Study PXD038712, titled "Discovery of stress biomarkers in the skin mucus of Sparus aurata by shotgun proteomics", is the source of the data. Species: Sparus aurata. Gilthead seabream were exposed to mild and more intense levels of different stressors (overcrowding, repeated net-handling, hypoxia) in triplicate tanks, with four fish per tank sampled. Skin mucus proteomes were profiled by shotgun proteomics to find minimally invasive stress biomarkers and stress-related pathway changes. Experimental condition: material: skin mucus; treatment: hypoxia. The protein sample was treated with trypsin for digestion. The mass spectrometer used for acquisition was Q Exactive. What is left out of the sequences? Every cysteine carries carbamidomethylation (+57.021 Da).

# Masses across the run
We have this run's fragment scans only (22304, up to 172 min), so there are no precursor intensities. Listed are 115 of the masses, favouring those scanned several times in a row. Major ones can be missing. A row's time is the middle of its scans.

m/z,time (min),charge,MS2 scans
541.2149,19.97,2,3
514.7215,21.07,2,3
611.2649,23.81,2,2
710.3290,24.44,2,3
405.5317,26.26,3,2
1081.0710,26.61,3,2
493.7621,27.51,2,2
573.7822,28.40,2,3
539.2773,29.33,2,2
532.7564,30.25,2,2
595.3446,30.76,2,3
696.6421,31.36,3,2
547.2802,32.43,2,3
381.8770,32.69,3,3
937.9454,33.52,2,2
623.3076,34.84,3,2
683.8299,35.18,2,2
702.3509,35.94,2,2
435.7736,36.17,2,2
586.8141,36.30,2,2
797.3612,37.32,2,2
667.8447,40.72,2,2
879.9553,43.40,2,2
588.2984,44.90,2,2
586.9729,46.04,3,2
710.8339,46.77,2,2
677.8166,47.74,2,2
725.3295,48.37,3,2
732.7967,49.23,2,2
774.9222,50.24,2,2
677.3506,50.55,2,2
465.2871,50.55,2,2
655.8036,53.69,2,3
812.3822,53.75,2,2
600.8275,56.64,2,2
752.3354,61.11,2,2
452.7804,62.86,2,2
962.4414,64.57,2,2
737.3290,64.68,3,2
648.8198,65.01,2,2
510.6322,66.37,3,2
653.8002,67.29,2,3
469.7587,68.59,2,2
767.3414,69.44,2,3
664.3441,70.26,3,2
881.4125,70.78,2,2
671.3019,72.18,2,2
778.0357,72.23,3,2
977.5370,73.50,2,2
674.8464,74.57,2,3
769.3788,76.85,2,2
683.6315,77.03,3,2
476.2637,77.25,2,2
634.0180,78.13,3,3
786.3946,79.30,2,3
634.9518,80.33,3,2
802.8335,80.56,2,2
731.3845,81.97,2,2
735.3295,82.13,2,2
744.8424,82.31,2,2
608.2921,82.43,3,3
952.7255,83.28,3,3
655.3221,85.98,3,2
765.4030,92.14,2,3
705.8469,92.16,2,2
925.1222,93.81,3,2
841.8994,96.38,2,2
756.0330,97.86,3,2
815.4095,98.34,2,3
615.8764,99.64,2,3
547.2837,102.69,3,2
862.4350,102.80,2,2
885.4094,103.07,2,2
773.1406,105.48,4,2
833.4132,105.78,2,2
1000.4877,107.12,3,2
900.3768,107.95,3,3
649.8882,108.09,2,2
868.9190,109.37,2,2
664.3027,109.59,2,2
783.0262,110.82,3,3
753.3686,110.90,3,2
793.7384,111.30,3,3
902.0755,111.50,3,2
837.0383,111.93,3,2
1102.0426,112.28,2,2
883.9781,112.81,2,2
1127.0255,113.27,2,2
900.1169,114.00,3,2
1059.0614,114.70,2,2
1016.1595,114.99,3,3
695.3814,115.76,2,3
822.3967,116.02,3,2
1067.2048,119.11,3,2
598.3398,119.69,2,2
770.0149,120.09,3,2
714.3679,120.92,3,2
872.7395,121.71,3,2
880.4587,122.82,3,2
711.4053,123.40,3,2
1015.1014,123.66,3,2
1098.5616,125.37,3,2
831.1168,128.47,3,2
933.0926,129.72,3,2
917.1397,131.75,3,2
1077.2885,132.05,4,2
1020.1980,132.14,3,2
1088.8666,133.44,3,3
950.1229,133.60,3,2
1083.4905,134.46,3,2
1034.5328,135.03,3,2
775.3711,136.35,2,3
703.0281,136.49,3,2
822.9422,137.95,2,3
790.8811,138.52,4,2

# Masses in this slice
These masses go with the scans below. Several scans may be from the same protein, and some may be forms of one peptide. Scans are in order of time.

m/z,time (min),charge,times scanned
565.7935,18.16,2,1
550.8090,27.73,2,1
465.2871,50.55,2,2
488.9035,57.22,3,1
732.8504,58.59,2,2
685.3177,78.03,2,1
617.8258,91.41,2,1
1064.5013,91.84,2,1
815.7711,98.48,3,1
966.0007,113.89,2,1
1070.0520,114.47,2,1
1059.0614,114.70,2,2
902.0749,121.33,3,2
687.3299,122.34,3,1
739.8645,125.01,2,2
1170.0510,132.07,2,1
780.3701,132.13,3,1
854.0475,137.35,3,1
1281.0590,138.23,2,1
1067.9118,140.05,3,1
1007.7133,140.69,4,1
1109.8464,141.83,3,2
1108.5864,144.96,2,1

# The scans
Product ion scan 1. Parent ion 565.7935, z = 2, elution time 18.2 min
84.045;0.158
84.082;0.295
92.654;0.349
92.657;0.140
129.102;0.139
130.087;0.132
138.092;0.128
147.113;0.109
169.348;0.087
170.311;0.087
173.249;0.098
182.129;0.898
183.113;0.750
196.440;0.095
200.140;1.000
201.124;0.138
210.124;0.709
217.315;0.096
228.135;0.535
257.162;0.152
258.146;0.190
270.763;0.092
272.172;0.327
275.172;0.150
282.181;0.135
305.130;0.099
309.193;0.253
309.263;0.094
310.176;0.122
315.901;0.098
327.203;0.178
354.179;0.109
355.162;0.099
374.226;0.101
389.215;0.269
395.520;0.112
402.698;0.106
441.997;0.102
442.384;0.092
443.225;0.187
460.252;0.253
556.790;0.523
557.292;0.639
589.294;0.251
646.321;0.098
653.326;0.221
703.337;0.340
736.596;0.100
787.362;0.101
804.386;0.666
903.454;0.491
Putative IDs:
1. QVVTNEANQK 99%
Source protein: Scinderin like a (scinla, A0A671V0U3)
Peaks accounted for:
200.140,a2
183.113,int(VT-H2O)
210.124,b2-H2O
804.386,y7
557.292,parent-H2O++ isotope
228.135,b2
556.790,parent-H2O++
903.454,y8
703.337,y6
84.082,immonium K-NH3
389.215,y3
460.252,y4
309.193,b3-H2O
589.294,y5
653.326,b6-H2O
258.146,y2-NH3
443.225,y4-NH3
327.203,b3
84.045,immonium E-H2O
257.162,y2-H2O
275.172,y2
129.102,y1-H2O
201.124,int(VT)
130.087,y1-NH3
310.176,b3-NH3
147.113,y1
402.698,y7++
787.362,y7-NH3

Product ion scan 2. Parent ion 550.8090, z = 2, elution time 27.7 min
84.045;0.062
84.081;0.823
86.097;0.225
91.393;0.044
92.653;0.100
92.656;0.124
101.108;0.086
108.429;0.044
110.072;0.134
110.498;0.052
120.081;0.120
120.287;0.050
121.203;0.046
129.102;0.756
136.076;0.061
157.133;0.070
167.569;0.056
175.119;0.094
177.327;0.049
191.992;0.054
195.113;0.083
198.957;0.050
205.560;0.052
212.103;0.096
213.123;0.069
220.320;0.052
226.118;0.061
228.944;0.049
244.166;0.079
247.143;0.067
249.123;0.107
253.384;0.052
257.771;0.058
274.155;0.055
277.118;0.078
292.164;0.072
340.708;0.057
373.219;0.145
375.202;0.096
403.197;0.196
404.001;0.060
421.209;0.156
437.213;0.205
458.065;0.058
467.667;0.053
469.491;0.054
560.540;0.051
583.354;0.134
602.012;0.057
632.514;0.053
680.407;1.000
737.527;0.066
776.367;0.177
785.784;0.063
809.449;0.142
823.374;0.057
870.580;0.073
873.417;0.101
Putative IDs:
1. KYEPPIPTR 99%
Source protein: 26S proteasome regulatory subunit 4 (PSMC1, A0A671VII5)
Peaks accounted for:
680.407,y6
84.081,immonium K-NH3
86.097,immonium L/I
403.197,b3-H2O
421.209,b3
373.219,y3
809.449,y7
583.354,y5
175.119,y1
101.108,a1
292.164,b2
84.045,immonium E-H2O
136.076,immonium Y
340.708,y6++
274.155,b2-H2O

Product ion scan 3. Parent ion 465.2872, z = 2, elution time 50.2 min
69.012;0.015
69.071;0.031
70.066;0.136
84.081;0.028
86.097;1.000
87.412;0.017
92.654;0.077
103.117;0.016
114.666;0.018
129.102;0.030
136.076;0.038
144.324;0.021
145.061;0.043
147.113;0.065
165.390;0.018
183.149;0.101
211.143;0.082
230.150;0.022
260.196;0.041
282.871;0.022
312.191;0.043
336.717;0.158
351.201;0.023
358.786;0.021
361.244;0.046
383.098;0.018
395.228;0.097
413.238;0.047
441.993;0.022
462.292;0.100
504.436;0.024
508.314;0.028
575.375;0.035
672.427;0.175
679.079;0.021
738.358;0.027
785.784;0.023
Putative IDs:
1. SGIPITTIK 99%
Source protein: Scinderin like a (scinla, A0A671V0U3)
Peaks accounted for:
86.097,immonium L/I
672.427,y6
336.717,y6++
70.066,immonium P
183.149,int(IP-CO)
462.292,y4
211.143,int(IP)
147.113,y1
413.238,int(PITT)
361.244,y3
312.191,int(PIT)
145.061,b2
260.196,y2
575.375,y5
129.102,y1-H2O
84.081,immonium K-NH3
230.150,a3

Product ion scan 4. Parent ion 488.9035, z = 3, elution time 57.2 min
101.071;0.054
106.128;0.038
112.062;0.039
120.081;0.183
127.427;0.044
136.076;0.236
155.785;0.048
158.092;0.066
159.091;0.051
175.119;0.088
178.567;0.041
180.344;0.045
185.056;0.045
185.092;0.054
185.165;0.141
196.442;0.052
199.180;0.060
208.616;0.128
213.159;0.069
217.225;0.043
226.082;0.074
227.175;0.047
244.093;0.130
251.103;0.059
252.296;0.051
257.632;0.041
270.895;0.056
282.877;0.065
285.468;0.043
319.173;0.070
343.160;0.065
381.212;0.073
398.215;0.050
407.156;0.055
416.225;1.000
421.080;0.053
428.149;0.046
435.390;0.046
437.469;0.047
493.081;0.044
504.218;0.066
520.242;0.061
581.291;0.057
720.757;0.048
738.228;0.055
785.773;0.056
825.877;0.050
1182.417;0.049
Putative IDs:
1. IVQDYLDSDPSGR 90%
Source protein: Scinderin like a (scinla, A0A671V0U3)
Peaks accounted for:
416.225,y4
136.076,immonium Y
185.165,a2
244.093,int(QD)
208.616,y4++
175.119,y1
319.173,y3
213.159,b2
158.092,y1-NH3
343.160,int(VQD)
520.242,int(QDYL)
407.156,int(QDY)
101.071,immonium Q
185.092,int(PS)
398.215,y4-H2O

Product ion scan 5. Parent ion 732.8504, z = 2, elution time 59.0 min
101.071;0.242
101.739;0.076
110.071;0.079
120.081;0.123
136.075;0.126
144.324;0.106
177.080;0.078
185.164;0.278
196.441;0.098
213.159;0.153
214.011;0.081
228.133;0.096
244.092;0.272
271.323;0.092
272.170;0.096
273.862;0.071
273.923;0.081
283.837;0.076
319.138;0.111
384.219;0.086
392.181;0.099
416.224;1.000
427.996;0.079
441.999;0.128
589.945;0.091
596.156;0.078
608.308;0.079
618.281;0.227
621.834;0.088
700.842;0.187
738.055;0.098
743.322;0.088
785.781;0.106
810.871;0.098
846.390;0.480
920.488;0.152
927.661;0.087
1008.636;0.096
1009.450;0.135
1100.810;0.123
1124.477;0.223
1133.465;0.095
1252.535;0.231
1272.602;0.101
Putative IDs:
1. IVQDYLDSDPSGR 99%
Source protein: Scinderin like a (scinla, A0A671V0U3)
Peaks accounted for:
416.224,y4
846.390,y8
185.164,a2
244.092,int(QD)
101.071,immonium Q
1252.535,y11
618.281,y6
1124.477,y10
213.159,b2
1009.450,y9
136.075,immonium Y
392.181,int(DYL)
228.133,int(VQ)

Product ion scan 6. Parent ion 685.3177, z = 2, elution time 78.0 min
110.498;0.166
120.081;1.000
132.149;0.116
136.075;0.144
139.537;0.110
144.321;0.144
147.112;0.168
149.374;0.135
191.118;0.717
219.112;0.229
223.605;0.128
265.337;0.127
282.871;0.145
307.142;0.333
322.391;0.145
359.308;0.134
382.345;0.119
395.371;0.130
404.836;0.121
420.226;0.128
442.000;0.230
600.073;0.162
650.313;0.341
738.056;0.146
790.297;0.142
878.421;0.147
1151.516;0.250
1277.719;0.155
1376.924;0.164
Putative IDs:
1. AFGTDDLTEICK 99%
Source protein: Ribosome maturation protein SBDS (SBDS, A0A671WH79)
Peaks accounted for:
120.081,immonium F
191.118,a2
650.313,y5
307.142,y2
1151.516,y10
219.112,b2
147.112,y1
878.421,y7
420.226,y3

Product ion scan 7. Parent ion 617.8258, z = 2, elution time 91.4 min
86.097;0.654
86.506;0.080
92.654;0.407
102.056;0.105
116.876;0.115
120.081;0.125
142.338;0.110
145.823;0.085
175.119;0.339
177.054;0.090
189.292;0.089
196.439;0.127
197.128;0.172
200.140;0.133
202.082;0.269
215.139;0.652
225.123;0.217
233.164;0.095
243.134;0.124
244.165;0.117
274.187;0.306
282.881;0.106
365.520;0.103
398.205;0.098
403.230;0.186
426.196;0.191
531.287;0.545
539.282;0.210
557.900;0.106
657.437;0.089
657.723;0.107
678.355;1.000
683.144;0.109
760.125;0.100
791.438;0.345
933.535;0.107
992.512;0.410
Putative IDs:
1. ELSNLFQEVR 99%
Source protein: Plastin-3 (LOC115568982, A0A671WPF7)
Peaks accounted for:
678.355,y5
86.097,immonium L/I
215.139,a2
531.287,y4
992.512,y8
791.438,y6
175.119,y1
274.187,y2
202.082,int(SN)
225.123,b2-H2O
539.282,b5-H2O
426.196,b4-H2O
403.230,y3
120.081,immonium F
243.134,b2
102.056,a1

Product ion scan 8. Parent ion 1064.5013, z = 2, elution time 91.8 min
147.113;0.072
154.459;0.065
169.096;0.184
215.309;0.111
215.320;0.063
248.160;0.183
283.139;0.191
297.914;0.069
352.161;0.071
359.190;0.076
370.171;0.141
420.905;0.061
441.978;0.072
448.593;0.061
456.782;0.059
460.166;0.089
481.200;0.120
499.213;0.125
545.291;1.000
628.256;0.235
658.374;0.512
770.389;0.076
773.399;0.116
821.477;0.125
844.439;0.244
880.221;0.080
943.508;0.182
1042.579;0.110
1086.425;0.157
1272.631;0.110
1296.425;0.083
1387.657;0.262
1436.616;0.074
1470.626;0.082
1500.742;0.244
Putative IDs:
1. PANSEELDDDVVADLPAETK 99%
Source protein: Calpain-1 catalytic subunit (CAPN1, A0A671V5F1)
Peaks accounted for:
545.291,y5
658.374,y6
1387.657,y13
1500.742,y14
844.439,y8
628.256,b6
283.139,b3
169.096,b2
248.160,y2
943.508,y9
1086.425,b10
370.171,b4
499.213,b5
481.200,b5-H2O
773.399,y7
1272.631,y12
1042.579,y10
460.166,int(NSEE)
1470.626,b14
359.190,y3-H2O
147.113,y1
352.161,b4-H2O

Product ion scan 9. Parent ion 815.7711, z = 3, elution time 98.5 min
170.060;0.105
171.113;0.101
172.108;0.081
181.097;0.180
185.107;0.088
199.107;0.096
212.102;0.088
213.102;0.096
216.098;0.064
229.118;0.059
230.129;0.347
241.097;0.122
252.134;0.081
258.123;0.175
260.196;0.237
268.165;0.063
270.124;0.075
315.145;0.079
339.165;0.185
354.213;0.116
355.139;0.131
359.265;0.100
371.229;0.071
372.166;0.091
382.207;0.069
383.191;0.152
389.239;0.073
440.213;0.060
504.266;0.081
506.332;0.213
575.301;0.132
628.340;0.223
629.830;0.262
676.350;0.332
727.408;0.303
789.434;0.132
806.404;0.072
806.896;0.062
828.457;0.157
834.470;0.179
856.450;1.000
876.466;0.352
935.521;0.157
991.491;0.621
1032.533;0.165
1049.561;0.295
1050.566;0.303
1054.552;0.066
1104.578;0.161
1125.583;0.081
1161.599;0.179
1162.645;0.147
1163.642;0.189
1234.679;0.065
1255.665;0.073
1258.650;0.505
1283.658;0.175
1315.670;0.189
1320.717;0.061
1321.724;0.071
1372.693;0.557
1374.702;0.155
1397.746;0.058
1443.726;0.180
Putative IDs:
1. ATRAVEVEPTASALNTNDVFVLK 99%
Source protein: Scinderin like a (scinla, A0A671V0U3)
Peaks accounted for:
856.450,b8
1050.566,y9 isotope
727.408,b7
1049.561,y9
260.196,y2
628.340,b6
506.332,y4
1163.642,y10 isotope
834.470,y7
1283.658,b13
1032.533,y9-NH3
828.457,a8
935.521,y8
1162.645,y10
359.265,y3
1125.583,b11
1255.665,a13
1321.724,y12 isotope
1054.552,b10
1320.717,y12
Likely also present: WAGGPGLDSITADEIK (2+, m/z 815.41): b2 258.123, b3 315.145, b4 372.166, y3 389.239, y4 504.266, y5 575.301, y6 676.350, y7 789.434, y8 876.466, y9 991.491, y10 1104.578, y11 1161.599, y12 1258.650, y13 1315.670, y14 1372.693, y15 1443.726

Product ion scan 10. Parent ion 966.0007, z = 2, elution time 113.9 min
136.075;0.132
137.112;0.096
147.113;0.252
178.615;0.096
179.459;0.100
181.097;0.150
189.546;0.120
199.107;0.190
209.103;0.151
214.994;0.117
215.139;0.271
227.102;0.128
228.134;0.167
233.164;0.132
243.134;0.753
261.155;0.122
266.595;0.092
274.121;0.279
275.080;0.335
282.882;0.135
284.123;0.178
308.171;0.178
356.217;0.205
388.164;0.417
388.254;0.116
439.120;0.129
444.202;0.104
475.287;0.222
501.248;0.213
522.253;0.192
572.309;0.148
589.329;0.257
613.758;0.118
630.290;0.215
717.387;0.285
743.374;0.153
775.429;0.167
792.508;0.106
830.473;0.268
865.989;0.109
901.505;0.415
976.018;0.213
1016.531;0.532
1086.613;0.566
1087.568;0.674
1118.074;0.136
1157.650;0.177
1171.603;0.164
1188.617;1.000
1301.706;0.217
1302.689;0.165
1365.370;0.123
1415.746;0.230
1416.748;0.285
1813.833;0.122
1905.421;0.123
Putative IDs:
1. LELCNLTADALQNSQLK 99%
Source protein: Calpain-1 catalytic subunit (CAPN1, A0A671V5F1)
Peaks accounted for:
1188.617,y11
243.134,b2
1087.568,y10
1016.531,y9
388.164,int(LCN)
901.505,y8
275.080,int(CN)
717.387,y6
1416.748,y13 isotope
274.121,int(LC)
215.139,a2
830.473,y7
589.329,y5
147.113,y1
1415.746,y13
475.287,y4
1301.706,y12
630.290,b5
501.248,int(LCNL)
356.217,b3
228.134,int(NL)
1171.603,y11-NH3
743.374,b6
388.254,y3

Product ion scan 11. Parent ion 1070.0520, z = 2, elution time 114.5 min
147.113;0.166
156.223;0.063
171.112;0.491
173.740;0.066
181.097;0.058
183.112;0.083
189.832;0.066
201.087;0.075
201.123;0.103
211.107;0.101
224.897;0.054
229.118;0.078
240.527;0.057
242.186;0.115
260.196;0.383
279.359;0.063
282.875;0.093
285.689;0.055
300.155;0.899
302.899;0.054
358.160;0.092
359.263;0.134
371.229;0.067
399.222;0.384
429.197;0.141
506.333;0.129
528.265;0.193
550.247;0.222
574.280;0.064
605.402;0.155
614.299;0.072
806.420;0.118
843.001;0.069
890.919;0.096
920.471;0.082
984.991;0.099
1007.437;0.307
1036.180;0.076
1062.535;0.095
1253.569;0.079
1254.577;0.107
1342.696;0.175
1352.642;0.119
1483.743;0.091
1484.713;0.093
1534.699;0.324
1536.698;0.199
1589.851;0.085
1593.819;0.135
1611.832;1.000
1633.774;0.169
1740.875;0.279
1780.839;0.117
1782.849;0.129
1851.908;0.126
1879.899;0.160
Relative to scan 9, the neutral mass is about 306.20 Da lighter. Shared peaks include scan 9's y2, y3 and y4.
Putative IDs:
1. AVEVEPTASALNTNDVFVLK with a sodium ion in place of a proton (+21.982 Da) (unlocalised) 90%
Source protein: Scinderin like a (scinla, A0A671V0U3)
Peaks accounted for:
1611.832,y15
300.155,b3
171.112,b2
399.222,b4
260.196,y2
1534.699,b15
1740.875,y16
528.265,b5
1342.696,y12
1633.774,b16
147.113,y1
1879.899,b18
605.402,y5
1593.819,y15-H2O
359.263,y3
506.333,y4
1851.908,a18
806.420,y15++
1780.839,b17
242.186,y2-H2O
201.123,int(VE-CO)
211.107,int(VE-H2O)
984.991,y18++
358.160,int(EVE)
920.471,y17++
229.118,int(VE)
371.229,a4

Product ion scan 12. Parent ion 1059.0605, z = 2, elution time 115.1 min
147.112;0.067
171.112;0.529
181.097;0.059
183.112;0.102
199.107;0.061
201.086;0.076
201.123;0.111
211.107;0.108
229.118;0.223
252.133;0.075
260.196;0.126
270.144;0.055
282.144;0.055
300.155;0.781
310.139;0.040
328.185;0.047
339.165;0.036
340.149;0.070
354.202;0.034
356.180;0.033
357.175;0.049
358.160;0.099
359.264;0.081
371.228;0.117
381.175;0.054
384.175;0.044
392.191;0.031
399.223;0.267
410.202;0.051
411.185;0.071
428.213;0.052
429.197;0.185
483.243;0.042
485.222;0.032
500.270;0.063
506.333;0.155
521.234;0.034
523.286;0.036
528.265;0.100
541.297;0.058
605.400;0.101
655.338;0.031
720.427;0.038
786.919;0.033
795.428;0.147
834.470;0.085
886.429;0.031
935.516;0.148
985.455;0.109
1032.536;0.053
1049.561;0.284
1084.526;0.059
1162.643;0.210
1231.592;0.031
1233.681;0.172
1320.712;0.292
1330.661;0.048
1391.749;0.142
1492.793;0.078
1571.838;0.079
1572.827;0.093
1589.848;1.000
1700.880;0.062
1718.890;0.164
Against scan 11, this peptide measures about 21.98 Da lighter. Shared peaks include that scan's b3, b4, b5, y1, y2, y3, y4 and y5. Shifted by that mass, divided by the ion's charge: that scan's y12 to 1320.712, y15 to 1589.848, y15++ to 795.428, y16 to 1718.890.
Putative IDs:
1. AVEVEPTASALNTNDVFVLK 99%
Source protein: Scinderin like a (scinla, A0A671V0U3)
Peaks accounted for:
1589.848,y15
300.155,b3
171.112,b2
1320.712,y12
1049.561,y9
399.223,b4
229.118,int(VE)
1162.643,y10
1233.681,y11
1718.890,y16
506.333,y4
935.516,y8
795.428,y15++
1391.749,y13
260.196,y2
371.228,a4
201.123,int(VE-CO)
211.107,int(VE-H2O)
605.400,y5
528.265,b5
358.160,int(EVE)
1572.827,y15-NH3
834.470,y7
359.264,y3
1571.838,y15-H2O
1492.793,y14
252.133,int(PTA-H2O)
340.149,int(EVE-H2O)
147.112,y1
500.270,a5
1700.880,y16-H2O
199.107,int(PT)
181.097,int(PT-H2O)
541.297,int(PTASAL)
270.144,int(PTA)
282.144,b3-H2O
1032.536,y9-NH3
428.213,int(PTASA)
357.175,int(PTAS)
328.185,int(VEV)
720.427,y6
786.919,y15-NH3++

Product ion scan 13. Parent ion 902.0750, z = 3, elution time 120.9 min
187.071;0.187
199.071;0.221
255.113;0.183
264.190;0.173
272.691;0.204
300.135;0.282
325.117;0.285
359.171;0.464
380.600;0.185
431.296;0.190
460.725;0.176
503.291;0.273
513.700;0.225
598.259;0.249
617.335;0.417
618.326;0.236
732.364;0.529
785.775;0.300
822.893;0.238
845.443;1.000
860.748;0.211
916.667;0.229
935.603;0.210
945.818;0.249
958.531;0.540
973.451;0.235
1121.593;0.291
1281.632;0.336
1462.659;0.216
Putative IDs:
1. NPFQQNMLSM(ox)SECYILDNGGNKK 60%
2. NPFQQNM(ox)LSMSECYILDNGGNKK 30%
Source protein: Scinderin like a (scinla, A0A671V0U3)
Fragments explained for the leading candidate:
845.443,y8
958.531,y9
732.364,y7
359.171,b3
617.335,y6
1281.632,y11
1121.593,y10
503.291,y5
598.259,b5-NH3
973.451,b8

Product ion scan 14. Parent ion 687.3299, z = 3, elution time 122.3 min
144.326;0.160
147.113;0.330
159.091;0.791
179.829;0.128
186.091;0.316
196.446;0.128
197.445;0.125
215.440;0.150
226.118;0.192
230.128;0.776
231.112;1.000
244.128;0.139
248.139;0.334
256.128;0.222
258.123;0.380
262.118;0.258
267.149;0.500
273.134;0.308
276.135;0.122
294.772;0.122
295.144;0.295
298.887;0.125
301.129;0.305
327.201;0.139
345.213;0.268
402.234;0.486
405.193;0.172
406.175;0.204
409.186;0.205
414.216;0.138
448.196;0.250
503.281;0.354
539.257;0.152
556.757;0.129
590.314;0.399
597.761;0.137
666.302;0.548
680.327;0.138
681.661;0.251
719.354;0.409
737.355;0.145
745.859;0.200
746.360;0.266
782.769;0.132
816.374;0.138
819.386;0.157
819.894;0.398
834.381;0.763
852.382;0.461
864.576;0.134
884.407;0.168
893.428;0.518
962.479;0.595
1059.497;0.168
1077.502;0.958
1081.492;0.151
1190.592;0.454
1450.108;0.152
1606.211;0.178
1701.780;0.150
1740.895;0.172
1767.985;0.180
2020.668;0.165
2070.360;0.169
Putative IDs:
1. QFFFNWLDKDESTGPTK 99%
Source protein: Scinderin like a (scinla, A0A671V0U3)
Peaks accounted for:
1077.502,y10
159.091,immonium W
834.381,y8
962.479,y9
666.302,b5-H2O
267.149,int(FF-CO)
402.234,y4
852.382,b6-H2O
1190.592,y11
719.354,y7
590.314,y6
258.123,b2-H2O
503.281,y5
248.139,a2
147.113,y1
273.134,int(NW-CO)
301.129,int(NW)
295.144,int(FF)
345.213,y3
746.360,y13++ isotope
262.118,int(FN)
681.661,parent-NH3+++
448.196,int(FNW)
256.128,int(TGP)
409.186,y8-NH3++
406.175,b3-NH3
745.859,y13++
405.193,b3-H2O
884.407,y15-NH3++
1059.497,y10-H2O
819.386,y14++
539.257,y10++
244.128,int(DK)
327.201,y3-H2O
680.327,y12-NH3++
816.374,y8-H2O
414.216,int(NWL)
276.135,b2

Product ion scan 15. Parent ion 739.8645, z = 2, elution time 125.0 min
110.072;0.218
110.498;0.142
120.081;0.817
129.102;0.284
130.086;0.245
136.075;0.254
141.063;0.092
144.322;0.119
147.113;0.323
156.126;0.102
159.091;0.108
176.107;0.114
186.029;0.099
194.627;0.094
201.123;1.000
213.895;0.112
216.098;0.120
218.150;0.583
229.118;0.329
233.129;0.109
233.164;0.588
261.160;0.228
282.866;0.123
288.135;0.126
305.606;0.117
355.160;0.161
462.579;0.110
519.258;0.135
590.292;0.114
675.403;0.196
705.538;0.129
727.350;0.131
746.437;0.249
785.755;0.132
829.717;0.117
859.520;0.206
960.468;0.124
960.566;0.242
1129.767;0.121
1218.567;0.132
Putative IDs:
1. IFTGWFHAWDAK 99%
Source protein: Scinderin like a (scinla, A0A671V0U3)
Peaks accounted for:
201.123,y2-NH3
120.081,immonium F
233.164,a2
218.150,y2
147.113,y1
129.102,y1-H2O
130.086,y1-NH3
261.160,b2
110.072,immonium H
519.258,y4
1218.567,y10
727.350,y6
960.468,b8
590.292,y5
159.091,immonium W

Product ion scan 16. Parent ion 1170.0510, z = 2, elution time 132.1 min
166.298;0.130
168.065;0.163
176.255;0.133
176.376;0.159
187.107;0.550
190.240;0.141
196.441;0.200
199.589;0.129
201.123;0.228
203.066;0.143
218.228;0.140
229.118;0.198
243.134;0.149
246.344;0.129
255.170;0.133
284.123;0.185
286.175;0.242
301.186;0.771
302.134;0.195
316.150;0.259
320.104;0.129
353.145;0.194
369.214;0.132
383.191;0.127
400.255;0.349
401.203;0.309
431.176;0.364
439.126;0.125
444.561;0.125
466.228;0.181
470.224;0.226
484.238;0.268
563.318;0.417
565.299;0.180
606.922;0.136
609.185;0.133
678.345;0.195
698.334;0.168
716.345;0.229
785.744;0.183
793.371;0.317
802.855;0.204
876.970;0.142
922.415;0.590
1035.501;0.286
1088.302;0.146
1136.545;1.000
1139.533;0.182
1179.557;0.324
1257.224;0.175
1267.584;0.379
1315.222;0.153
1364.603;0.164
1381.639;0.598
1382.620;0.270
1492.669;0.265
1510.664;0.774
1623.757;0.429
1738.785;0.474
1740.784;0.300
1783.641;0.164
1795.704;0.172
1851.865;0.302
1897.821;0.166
Putative IDs:
1. SVVDSLDIENMTIEDDYVGPK 99%
Source protein: Serine/threonine-protein phosphatase (PPP5C, A0A671WSR5)
Peaks accounted for:
1136.545,y10
1510.664,y13
301.186,y3
1381.639,y12
922.415,y8
187.107,b2
1738.785,y15
1623.757,y14
563.318,y5
1267.584,y11
431.176,int(DSLD)
400.255,y4
793.371,y7
401.203,b4
1851.865,y16
1035.501,y9
1492.669,y13-H2O
316.150,int(DSL)
286.175,b3
716.345,b7
201.123,int(SL)
470.224,b5-H2O
229.118,int(LD)
302.134,int(VDS)
678.345,y6
284.123,int(VDS-H2O)
698.334,b7-H2O
1364.603,y12-NH3
243.134,int(IE)
203.066,int(DS)
383.191,b4-H2O

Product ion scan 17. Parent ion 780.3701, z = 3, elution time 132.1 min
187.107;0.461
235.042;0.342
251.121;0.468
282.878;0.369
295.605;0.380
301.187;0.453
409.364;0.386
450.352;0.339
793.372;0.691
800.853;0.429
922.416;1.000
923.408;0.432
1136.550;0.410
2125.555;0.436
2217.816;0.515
The same neutral mass as scan 16, at another charge and at about the same time. Shared peaks include scan 16's b2, y3, y7, y8 and y10.
Putative IDs:
1. SVVDSLDIENMTIEDDYVGPK 90%
Source protein: Serine/threonine-protein phosphatase (PPP5C, A0A671WSR5)
Peaks accounted for:
922.416,y8
793.372,y7
187.107,b2
301.187,y3
1136.550,y10

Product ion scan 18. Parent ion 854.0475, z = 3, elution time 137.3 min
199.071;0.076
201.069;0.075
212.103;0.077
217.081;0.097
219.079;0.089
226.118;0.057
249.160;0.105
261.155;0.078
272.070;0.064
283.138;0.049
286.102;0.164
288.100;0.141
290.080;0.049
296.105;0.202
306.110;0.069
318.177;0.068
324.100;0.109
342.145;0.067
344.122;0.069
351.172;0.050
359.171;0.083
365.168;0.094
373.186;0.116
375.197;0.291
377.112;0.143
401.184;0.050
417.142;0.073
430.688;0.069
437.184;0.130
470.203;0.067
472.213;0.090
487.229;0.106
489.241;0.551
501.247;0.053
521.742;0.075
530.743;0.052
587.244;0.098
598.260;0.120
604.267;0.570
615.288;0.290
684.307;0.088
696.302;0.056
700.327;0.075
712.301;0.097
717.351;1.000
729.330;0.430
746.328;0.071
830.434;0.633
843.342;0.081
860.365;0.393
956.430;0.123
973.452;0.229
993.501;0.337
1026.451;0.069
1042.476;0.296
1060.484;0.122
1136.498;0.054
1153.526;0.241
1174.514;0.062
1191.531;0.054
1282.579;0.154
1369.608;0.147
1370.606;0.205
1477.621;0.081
Putative IDs:
1. NPFQQNMLSMSECYILDNGGNK 99%
Source protein: Scinderin like a (scinla, A0A671V0U3)
Peaks accounted for:
717.351,y7
830.434,y8
604.267,y6
489.241,y5
729.330,b6
860.365,b7
993.501,y9
1042.476,b9-H2O
375.197,y4
615.288,b5
1153.526,y10
973.452,b8
1370.606,y12 isotope
296.105,int(CY-CO)
1282.579,y11
1369.608,y12
377.112,int(SEC)
288.100,int(SMS-H2O)
437.184,int(CYI)
956.430,b8-NH3
1060.484,b9
598.260,b5-NH3
373.186,int(PFQ)
324.100,int(CY)
487.229,b4
587.244,y6-NH3
712.301,b6-NH3
217.081,int(SE)
472.213,y5-NH3
219.079,int(SM)
359.171,b3
843.342,b7-NH3
261.155,y2
212.103,b2
199.071,int(SE-H2O)
700.327,y7-NH3
201.069,int(SM-H2O)
746.328,int(PFQQNM)
306.110,int(SMS)
344.122,int(DNGG)
318.177,y3
470.203,b4-NH3
342.145,b3-NH3
272.070,int(EC-H2O)
1191.531,b10
1136.498,y10-NH3
501.247,int(PFQQ)
290.080,int(EC)

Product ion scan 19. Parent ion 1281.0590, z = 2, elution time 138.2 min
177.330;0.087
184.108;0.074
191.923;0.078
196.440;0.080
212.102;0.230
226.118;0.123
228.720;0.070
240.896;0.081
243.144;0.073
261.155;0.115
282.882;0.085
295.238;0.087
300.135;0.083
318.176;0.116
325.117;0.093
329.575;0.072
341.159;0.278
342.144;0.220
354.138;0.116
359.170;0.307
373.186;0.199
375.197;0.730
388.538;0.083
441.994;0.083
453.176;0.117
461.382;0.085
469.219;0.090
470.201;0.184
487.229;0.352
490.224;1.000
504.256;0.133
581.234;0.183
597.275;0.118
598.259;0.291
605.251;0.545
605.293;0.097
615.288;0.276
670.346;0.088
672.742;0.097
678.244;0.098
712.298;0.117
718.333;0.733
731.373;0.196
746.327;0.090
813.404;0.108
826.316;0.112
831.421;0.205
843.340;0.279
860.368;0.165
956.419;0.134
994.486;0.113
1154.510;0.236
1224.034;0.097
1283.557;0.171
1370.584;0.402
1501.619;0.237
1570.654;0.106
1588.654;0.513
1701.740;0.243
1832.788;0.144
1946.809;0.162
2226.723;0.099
Against scan 18, this peptide measures about 0.98 Da heavier. Shared peaks include that scan's b2, b3, b4, b5, b7, y2, y3 and y4. Moved by the same mass: that scan's y5 to 490.224, y6 to 605.251, y7 to 718.333, y8 to 831.421, y9 to 994.486.
Putative IDs:
1. NPFQQNMLSMSECYILDN(deam)GGNK 99%
Source protein: Scinderin like a (scinla, A0A671V0U3)
Peaks accounted for:
490.224,y5
718.333,y7
375.197,y4
605.251,y6
1588.654,y14
1370.584,y12
487.229,b4
359.170,b3
598.259,b5-NH3
843.340,b7-NH3
341.159,b3-H2O
615.288,b5
1701.740,y15
1501.619,y13
1154.510,y10
212.102,b2
342.144,b3-NH3
831.421,y8
373.186,int(PFQ)
470.201,b4-NH3
1283.557,y11
860.368,b7
1946.809,y17
1832.788,y16
956.419,b8-NH3
597.275,b5-H2O
712.298,b6-NH3
318.176,y3
261.155,y2
994.486,y9
813.404,y8-H2O
1570.654,y14-H2O
1224.034,y21++
746.327,int(PFQQNM)
469.219,b4-H2O
184.108,a2
243.144,y2-H2O

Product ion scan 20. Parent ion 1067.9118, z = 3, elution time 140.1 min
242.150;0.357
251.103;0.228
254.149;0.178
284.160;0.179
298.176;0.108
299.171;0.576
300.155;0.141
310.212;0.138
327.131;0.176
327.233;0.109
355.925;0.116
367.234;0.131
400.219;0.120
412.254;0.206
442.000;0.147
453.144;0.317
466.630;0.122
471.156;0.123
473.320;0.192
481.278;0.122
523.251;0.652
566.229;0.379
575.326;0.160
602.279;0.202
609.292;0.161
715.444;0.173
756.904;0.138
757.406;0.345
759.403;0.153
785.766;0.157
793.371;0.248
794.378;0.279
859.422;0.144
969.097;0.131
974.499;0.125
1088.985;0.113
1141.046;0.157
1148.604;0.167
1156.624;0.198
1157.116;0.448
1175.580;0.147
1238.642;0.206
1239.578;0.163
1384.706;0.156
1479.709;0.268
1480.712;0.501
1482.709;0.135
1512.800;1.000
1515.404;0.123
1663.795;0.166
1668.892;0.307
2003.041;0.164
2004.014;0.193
Putative IDs:
1. GQILTLTYPIVGNYGVPNTQELDEIGLRK 90%
Source protein: Carbamoyl-phosphate synthase [ammonia], mitochondrial (CPS1, A0A671W8B0)
Peaks accounted for:
1512.800,y13
299.171,b3
1157.116,y21++ isotope
1668.892,y15
412.254,b4
1156.624,y21++
473.320,y4
254.149,int(GVP)
715.444,y6
300.155,int(EIG)
310.212,int(PIV)
756.904,y13++
367.234,int(PIVG)
481.278,int(PIVGN)

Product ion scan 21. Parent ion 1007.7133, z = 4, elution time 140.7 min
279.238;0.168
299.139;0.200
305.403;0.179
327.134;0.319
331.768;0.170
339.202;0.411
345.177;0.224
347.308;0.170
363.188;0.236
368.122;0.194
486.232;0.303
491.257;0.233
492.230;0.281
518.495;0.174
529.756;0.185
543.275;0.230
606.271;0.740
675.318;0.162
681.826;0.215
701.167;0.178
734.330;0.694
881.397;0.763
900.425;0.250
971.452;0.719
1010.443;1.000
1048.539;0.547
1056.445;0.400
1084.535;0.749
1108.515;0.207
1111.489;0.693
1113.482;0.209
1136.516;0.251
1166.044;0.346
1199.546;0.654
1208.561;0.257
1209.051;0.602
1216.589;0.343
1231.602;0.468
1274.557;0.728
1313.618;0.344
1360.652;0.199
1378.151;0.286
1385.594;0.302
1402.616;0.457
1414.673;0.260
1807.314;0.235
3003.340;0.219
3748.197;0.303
Putative IDs:
1. ATQDERGAAAIFMMQLDDHLGGSPIQYTEFQNEESK 90%
Source protein: Scinderin like a (scinla, A0A671V0U3)
Peaks accounted for:
1010.443,y8
881.397,y7
1084.535,b11
606.271,y5
1274.557,y10
971.452,b10
734.330,y6
1111.489,y9
1199.546,b23-H2O++
1231.602,b12
1402.616,y11
339.202,int(PIQ)
1313.618,b25++
486.232,b10++
1385.594,y11-NH3
492.230,y4
1208.561,b23++
1136.516,b21++
900.425,b9
363.188,y3
345.177,y3-H2O
681.826,b13++
368.122,int(DDH)

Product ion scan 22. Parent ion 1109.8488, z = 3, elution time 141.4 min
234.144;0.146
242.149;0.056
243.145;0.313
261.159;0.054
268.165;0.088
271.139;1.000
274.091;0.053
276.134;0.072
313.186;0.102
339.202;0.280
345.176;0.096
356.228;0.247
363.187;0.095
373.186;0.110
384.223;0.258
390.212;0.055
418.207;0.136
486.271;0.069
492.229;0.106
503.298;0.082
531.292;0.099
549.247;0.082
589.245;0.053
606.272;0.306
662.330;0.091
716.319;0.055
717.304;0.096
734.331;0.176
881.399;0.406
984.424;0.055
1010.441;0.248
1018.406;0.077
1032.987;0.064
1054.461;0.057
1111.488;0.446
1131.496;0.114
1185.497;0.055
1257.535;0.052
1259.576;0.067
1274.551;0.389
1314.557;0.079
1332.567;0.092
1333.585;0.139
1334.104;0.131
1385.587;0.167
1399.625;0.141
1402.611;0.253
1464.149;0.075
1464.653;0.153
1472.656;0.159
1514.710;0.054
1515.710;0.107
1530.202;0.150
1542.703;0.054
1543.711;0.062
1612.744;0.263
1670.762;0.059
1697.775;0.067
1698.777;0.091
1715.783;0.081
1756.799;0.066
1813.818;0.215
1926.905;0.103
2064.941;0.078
Compared with scan 21, the neutral mass is about 700.30 Da lighter. Shared peaks include scan 21's y4, y5, y6, y7, y8, y9, y10 and y11. Moved by the same mass: scan 21's b12 to 531.292 (b6 here).
Putative IDs:
1. GAAAIFMMQLDDHLGGSPIQYTEFQNEESK 99%
Source protein: Scinderin like a (scinla, A0A671V0U3)
Peaks accounted for:
271.139,b4
1111.488,y9
881.399,y7
1274.551,y10
243.145,a4
606.272,y5
339.202,int(PIQ)
1612.744,y13
384.223,b5
1402.611,y11
1010.441,y8
356.228,a5
1813.818,y16
734.331,y6
1385.587,y11-NH3
1472.656,y25++
1464.653,y25-NH3++ isotope
234.144,y2
373.186,int(MQL)
492.229,y4
1926.905,y17
531.292,b6
717.304,y6-NH3
345.176,y3-H2O
363.187,y3
1698.777,b17-H2O isotope
662.330,b7
503.298,a6
1715.783,b17
1464.149,y25-NH3++
276.134,int(FQ)
1697.775,b17-H2O
1259.576,y22-NH3++
1756.799,y15
242.149,int(QL)
716.319,y6-H2O
261.159,int(IF)
1514.710,b14
589.245,y5-NH3
1257.535,y10-NH3

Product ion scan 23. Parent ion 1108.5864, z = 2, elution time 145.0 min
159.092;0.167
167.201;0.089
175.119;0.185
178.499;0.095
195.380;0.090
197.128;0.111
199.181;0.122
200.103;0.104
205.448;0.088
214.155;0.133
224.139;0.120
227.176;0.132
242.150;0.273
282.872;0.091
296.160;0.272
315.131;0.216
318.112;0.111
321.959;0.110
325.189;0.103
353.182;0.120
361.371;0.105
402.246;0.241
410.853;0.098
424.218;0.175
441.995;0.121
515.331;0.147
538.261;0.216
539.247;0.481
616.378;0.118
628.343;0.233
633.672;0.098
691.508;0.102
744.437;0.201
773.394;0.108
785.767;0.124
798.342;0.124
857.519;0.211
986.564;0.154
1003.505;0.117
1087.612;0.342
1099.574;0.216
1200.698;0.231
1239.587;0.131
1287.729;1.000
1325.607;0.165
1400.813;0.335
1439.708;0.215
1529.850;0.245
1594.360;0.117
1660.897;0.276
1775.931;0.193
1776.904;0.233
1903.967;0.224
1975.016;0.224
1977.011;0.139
Putative IDs:
1. QLAGADMEISITELQTILNR 99%
Source protein: Calpain-1 catalytic subunit (CAPN1, A0A671V5F1)
Peaks accounted for:
1287.729,y11
539.247,b6-NH3
1087.612,y9
1400.813,y12
1660.897,y14
242.150,b2
296.160,b3-NH3
1529.850,y13
402.246,y3
1200.698,y10
1903.967,y17
1975.016,y18
538.261,b6-H2O
315.131,int(AGAD)
1099.574,parent-H2O++
857.519,y7
744.437,y6
1775.931,y15
175.119,y1
424.218,b5-NH3
986.564,y8
515.331,y4
214.155,a2
227.176,int(IL)
798.342,b8-H2O
199.181,int(IL-CO)
224.139,b2-H2O
353.182,b4-NH3
616.378,y5
318.112,int(ADM)
200.103,int(AGA)

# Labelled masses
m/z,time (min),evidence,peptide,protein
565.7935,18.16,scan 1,QVVTNEANQK,scinla
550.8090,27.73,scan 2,KYEPPIPTR,PSMC1
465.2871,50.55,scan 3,SGIPITTIK,scinla
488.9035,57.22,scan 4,IVQDYLDSDPSGR,scinla
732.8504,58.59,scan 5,IVQDYLDSDPSGR,scinla
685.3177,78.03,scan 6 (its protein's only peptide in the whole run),AFGTDDLTEICK,SBDS (rests on one peptide)
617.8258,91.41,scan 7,ELSNLFQEVR,Plastin-3 (A0A671WPF7)
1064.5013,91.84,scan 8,PANSEELDDDVVADLPAETK,CAPN1
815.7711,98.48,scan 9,ATRAVEVEPTASALNTNDVFVLK,scinla
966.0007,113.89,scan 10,LELCNLTADALQNSQLK,CAPN1
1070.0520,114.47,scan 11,"AVEVEPTASALNTNDVFVLK and a sodium ion in place of a proton (+21.982 Da), position not fixed by the fragments",scinla
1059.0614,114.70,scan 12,AVEVEPTASALNTNDVFVLK,scinla
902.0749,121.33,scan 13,NPFQQNMLSM(ox)SECYILDNGGNKK (site uncertain),scinla
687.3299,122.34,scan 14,QFFFNWLDKDESTGPTK,scinla
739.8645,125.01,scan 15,IFTGWFHAWDAK,scinla
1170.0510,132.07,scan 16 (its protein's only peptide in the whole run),SVVDSLDIENMTIEDDYVGPK,PPP5C (rests on one peptide)
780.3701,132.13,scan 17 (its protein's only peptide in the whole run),SVVDSLDIENMTIEDDYVGPK,PPP5C (rests on one peptide)
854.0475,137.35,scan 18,NPFQQNMLSMSECYILDNGGNK,scinla
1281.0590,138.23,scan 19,NPFQQNMLSMSECYILDN(deam)GGNK,scinla
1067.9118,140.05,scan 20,GQILTLTYPIVGNYGVPNTQELDEIGLRK,CPS1
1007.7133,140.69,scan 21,ATQDERGAAAIFMMQLDDHLGGSPIQYTEFQNEESK,scinla
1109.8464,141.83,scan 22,GAAAIFMMQLDDHLGGSPIQYTEFQNEESK,scinla
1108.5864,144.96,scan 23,QLAGADMEISITELQTILNR,CAPN1

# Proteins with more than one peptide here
- Scans 1, 3, 4, 5, 9, 11, 12, 13, 14, 15, 18, 19, 21 and 22: 11 peptides of Scinderin like a (scinla, A0A671V0U3). These scans cover residues 63-98, 121-130, 248-270, 319-335, 503-525, 651-672 and 679-690 of its 716 residues.
- Scans 8, 10 and 23: 3 peptides of Calpain-1 catalytic subunit (CAPN1, A0A671V5F1). These scans cover residues 344-360, 509-528 and 544-563 of its 705 residues.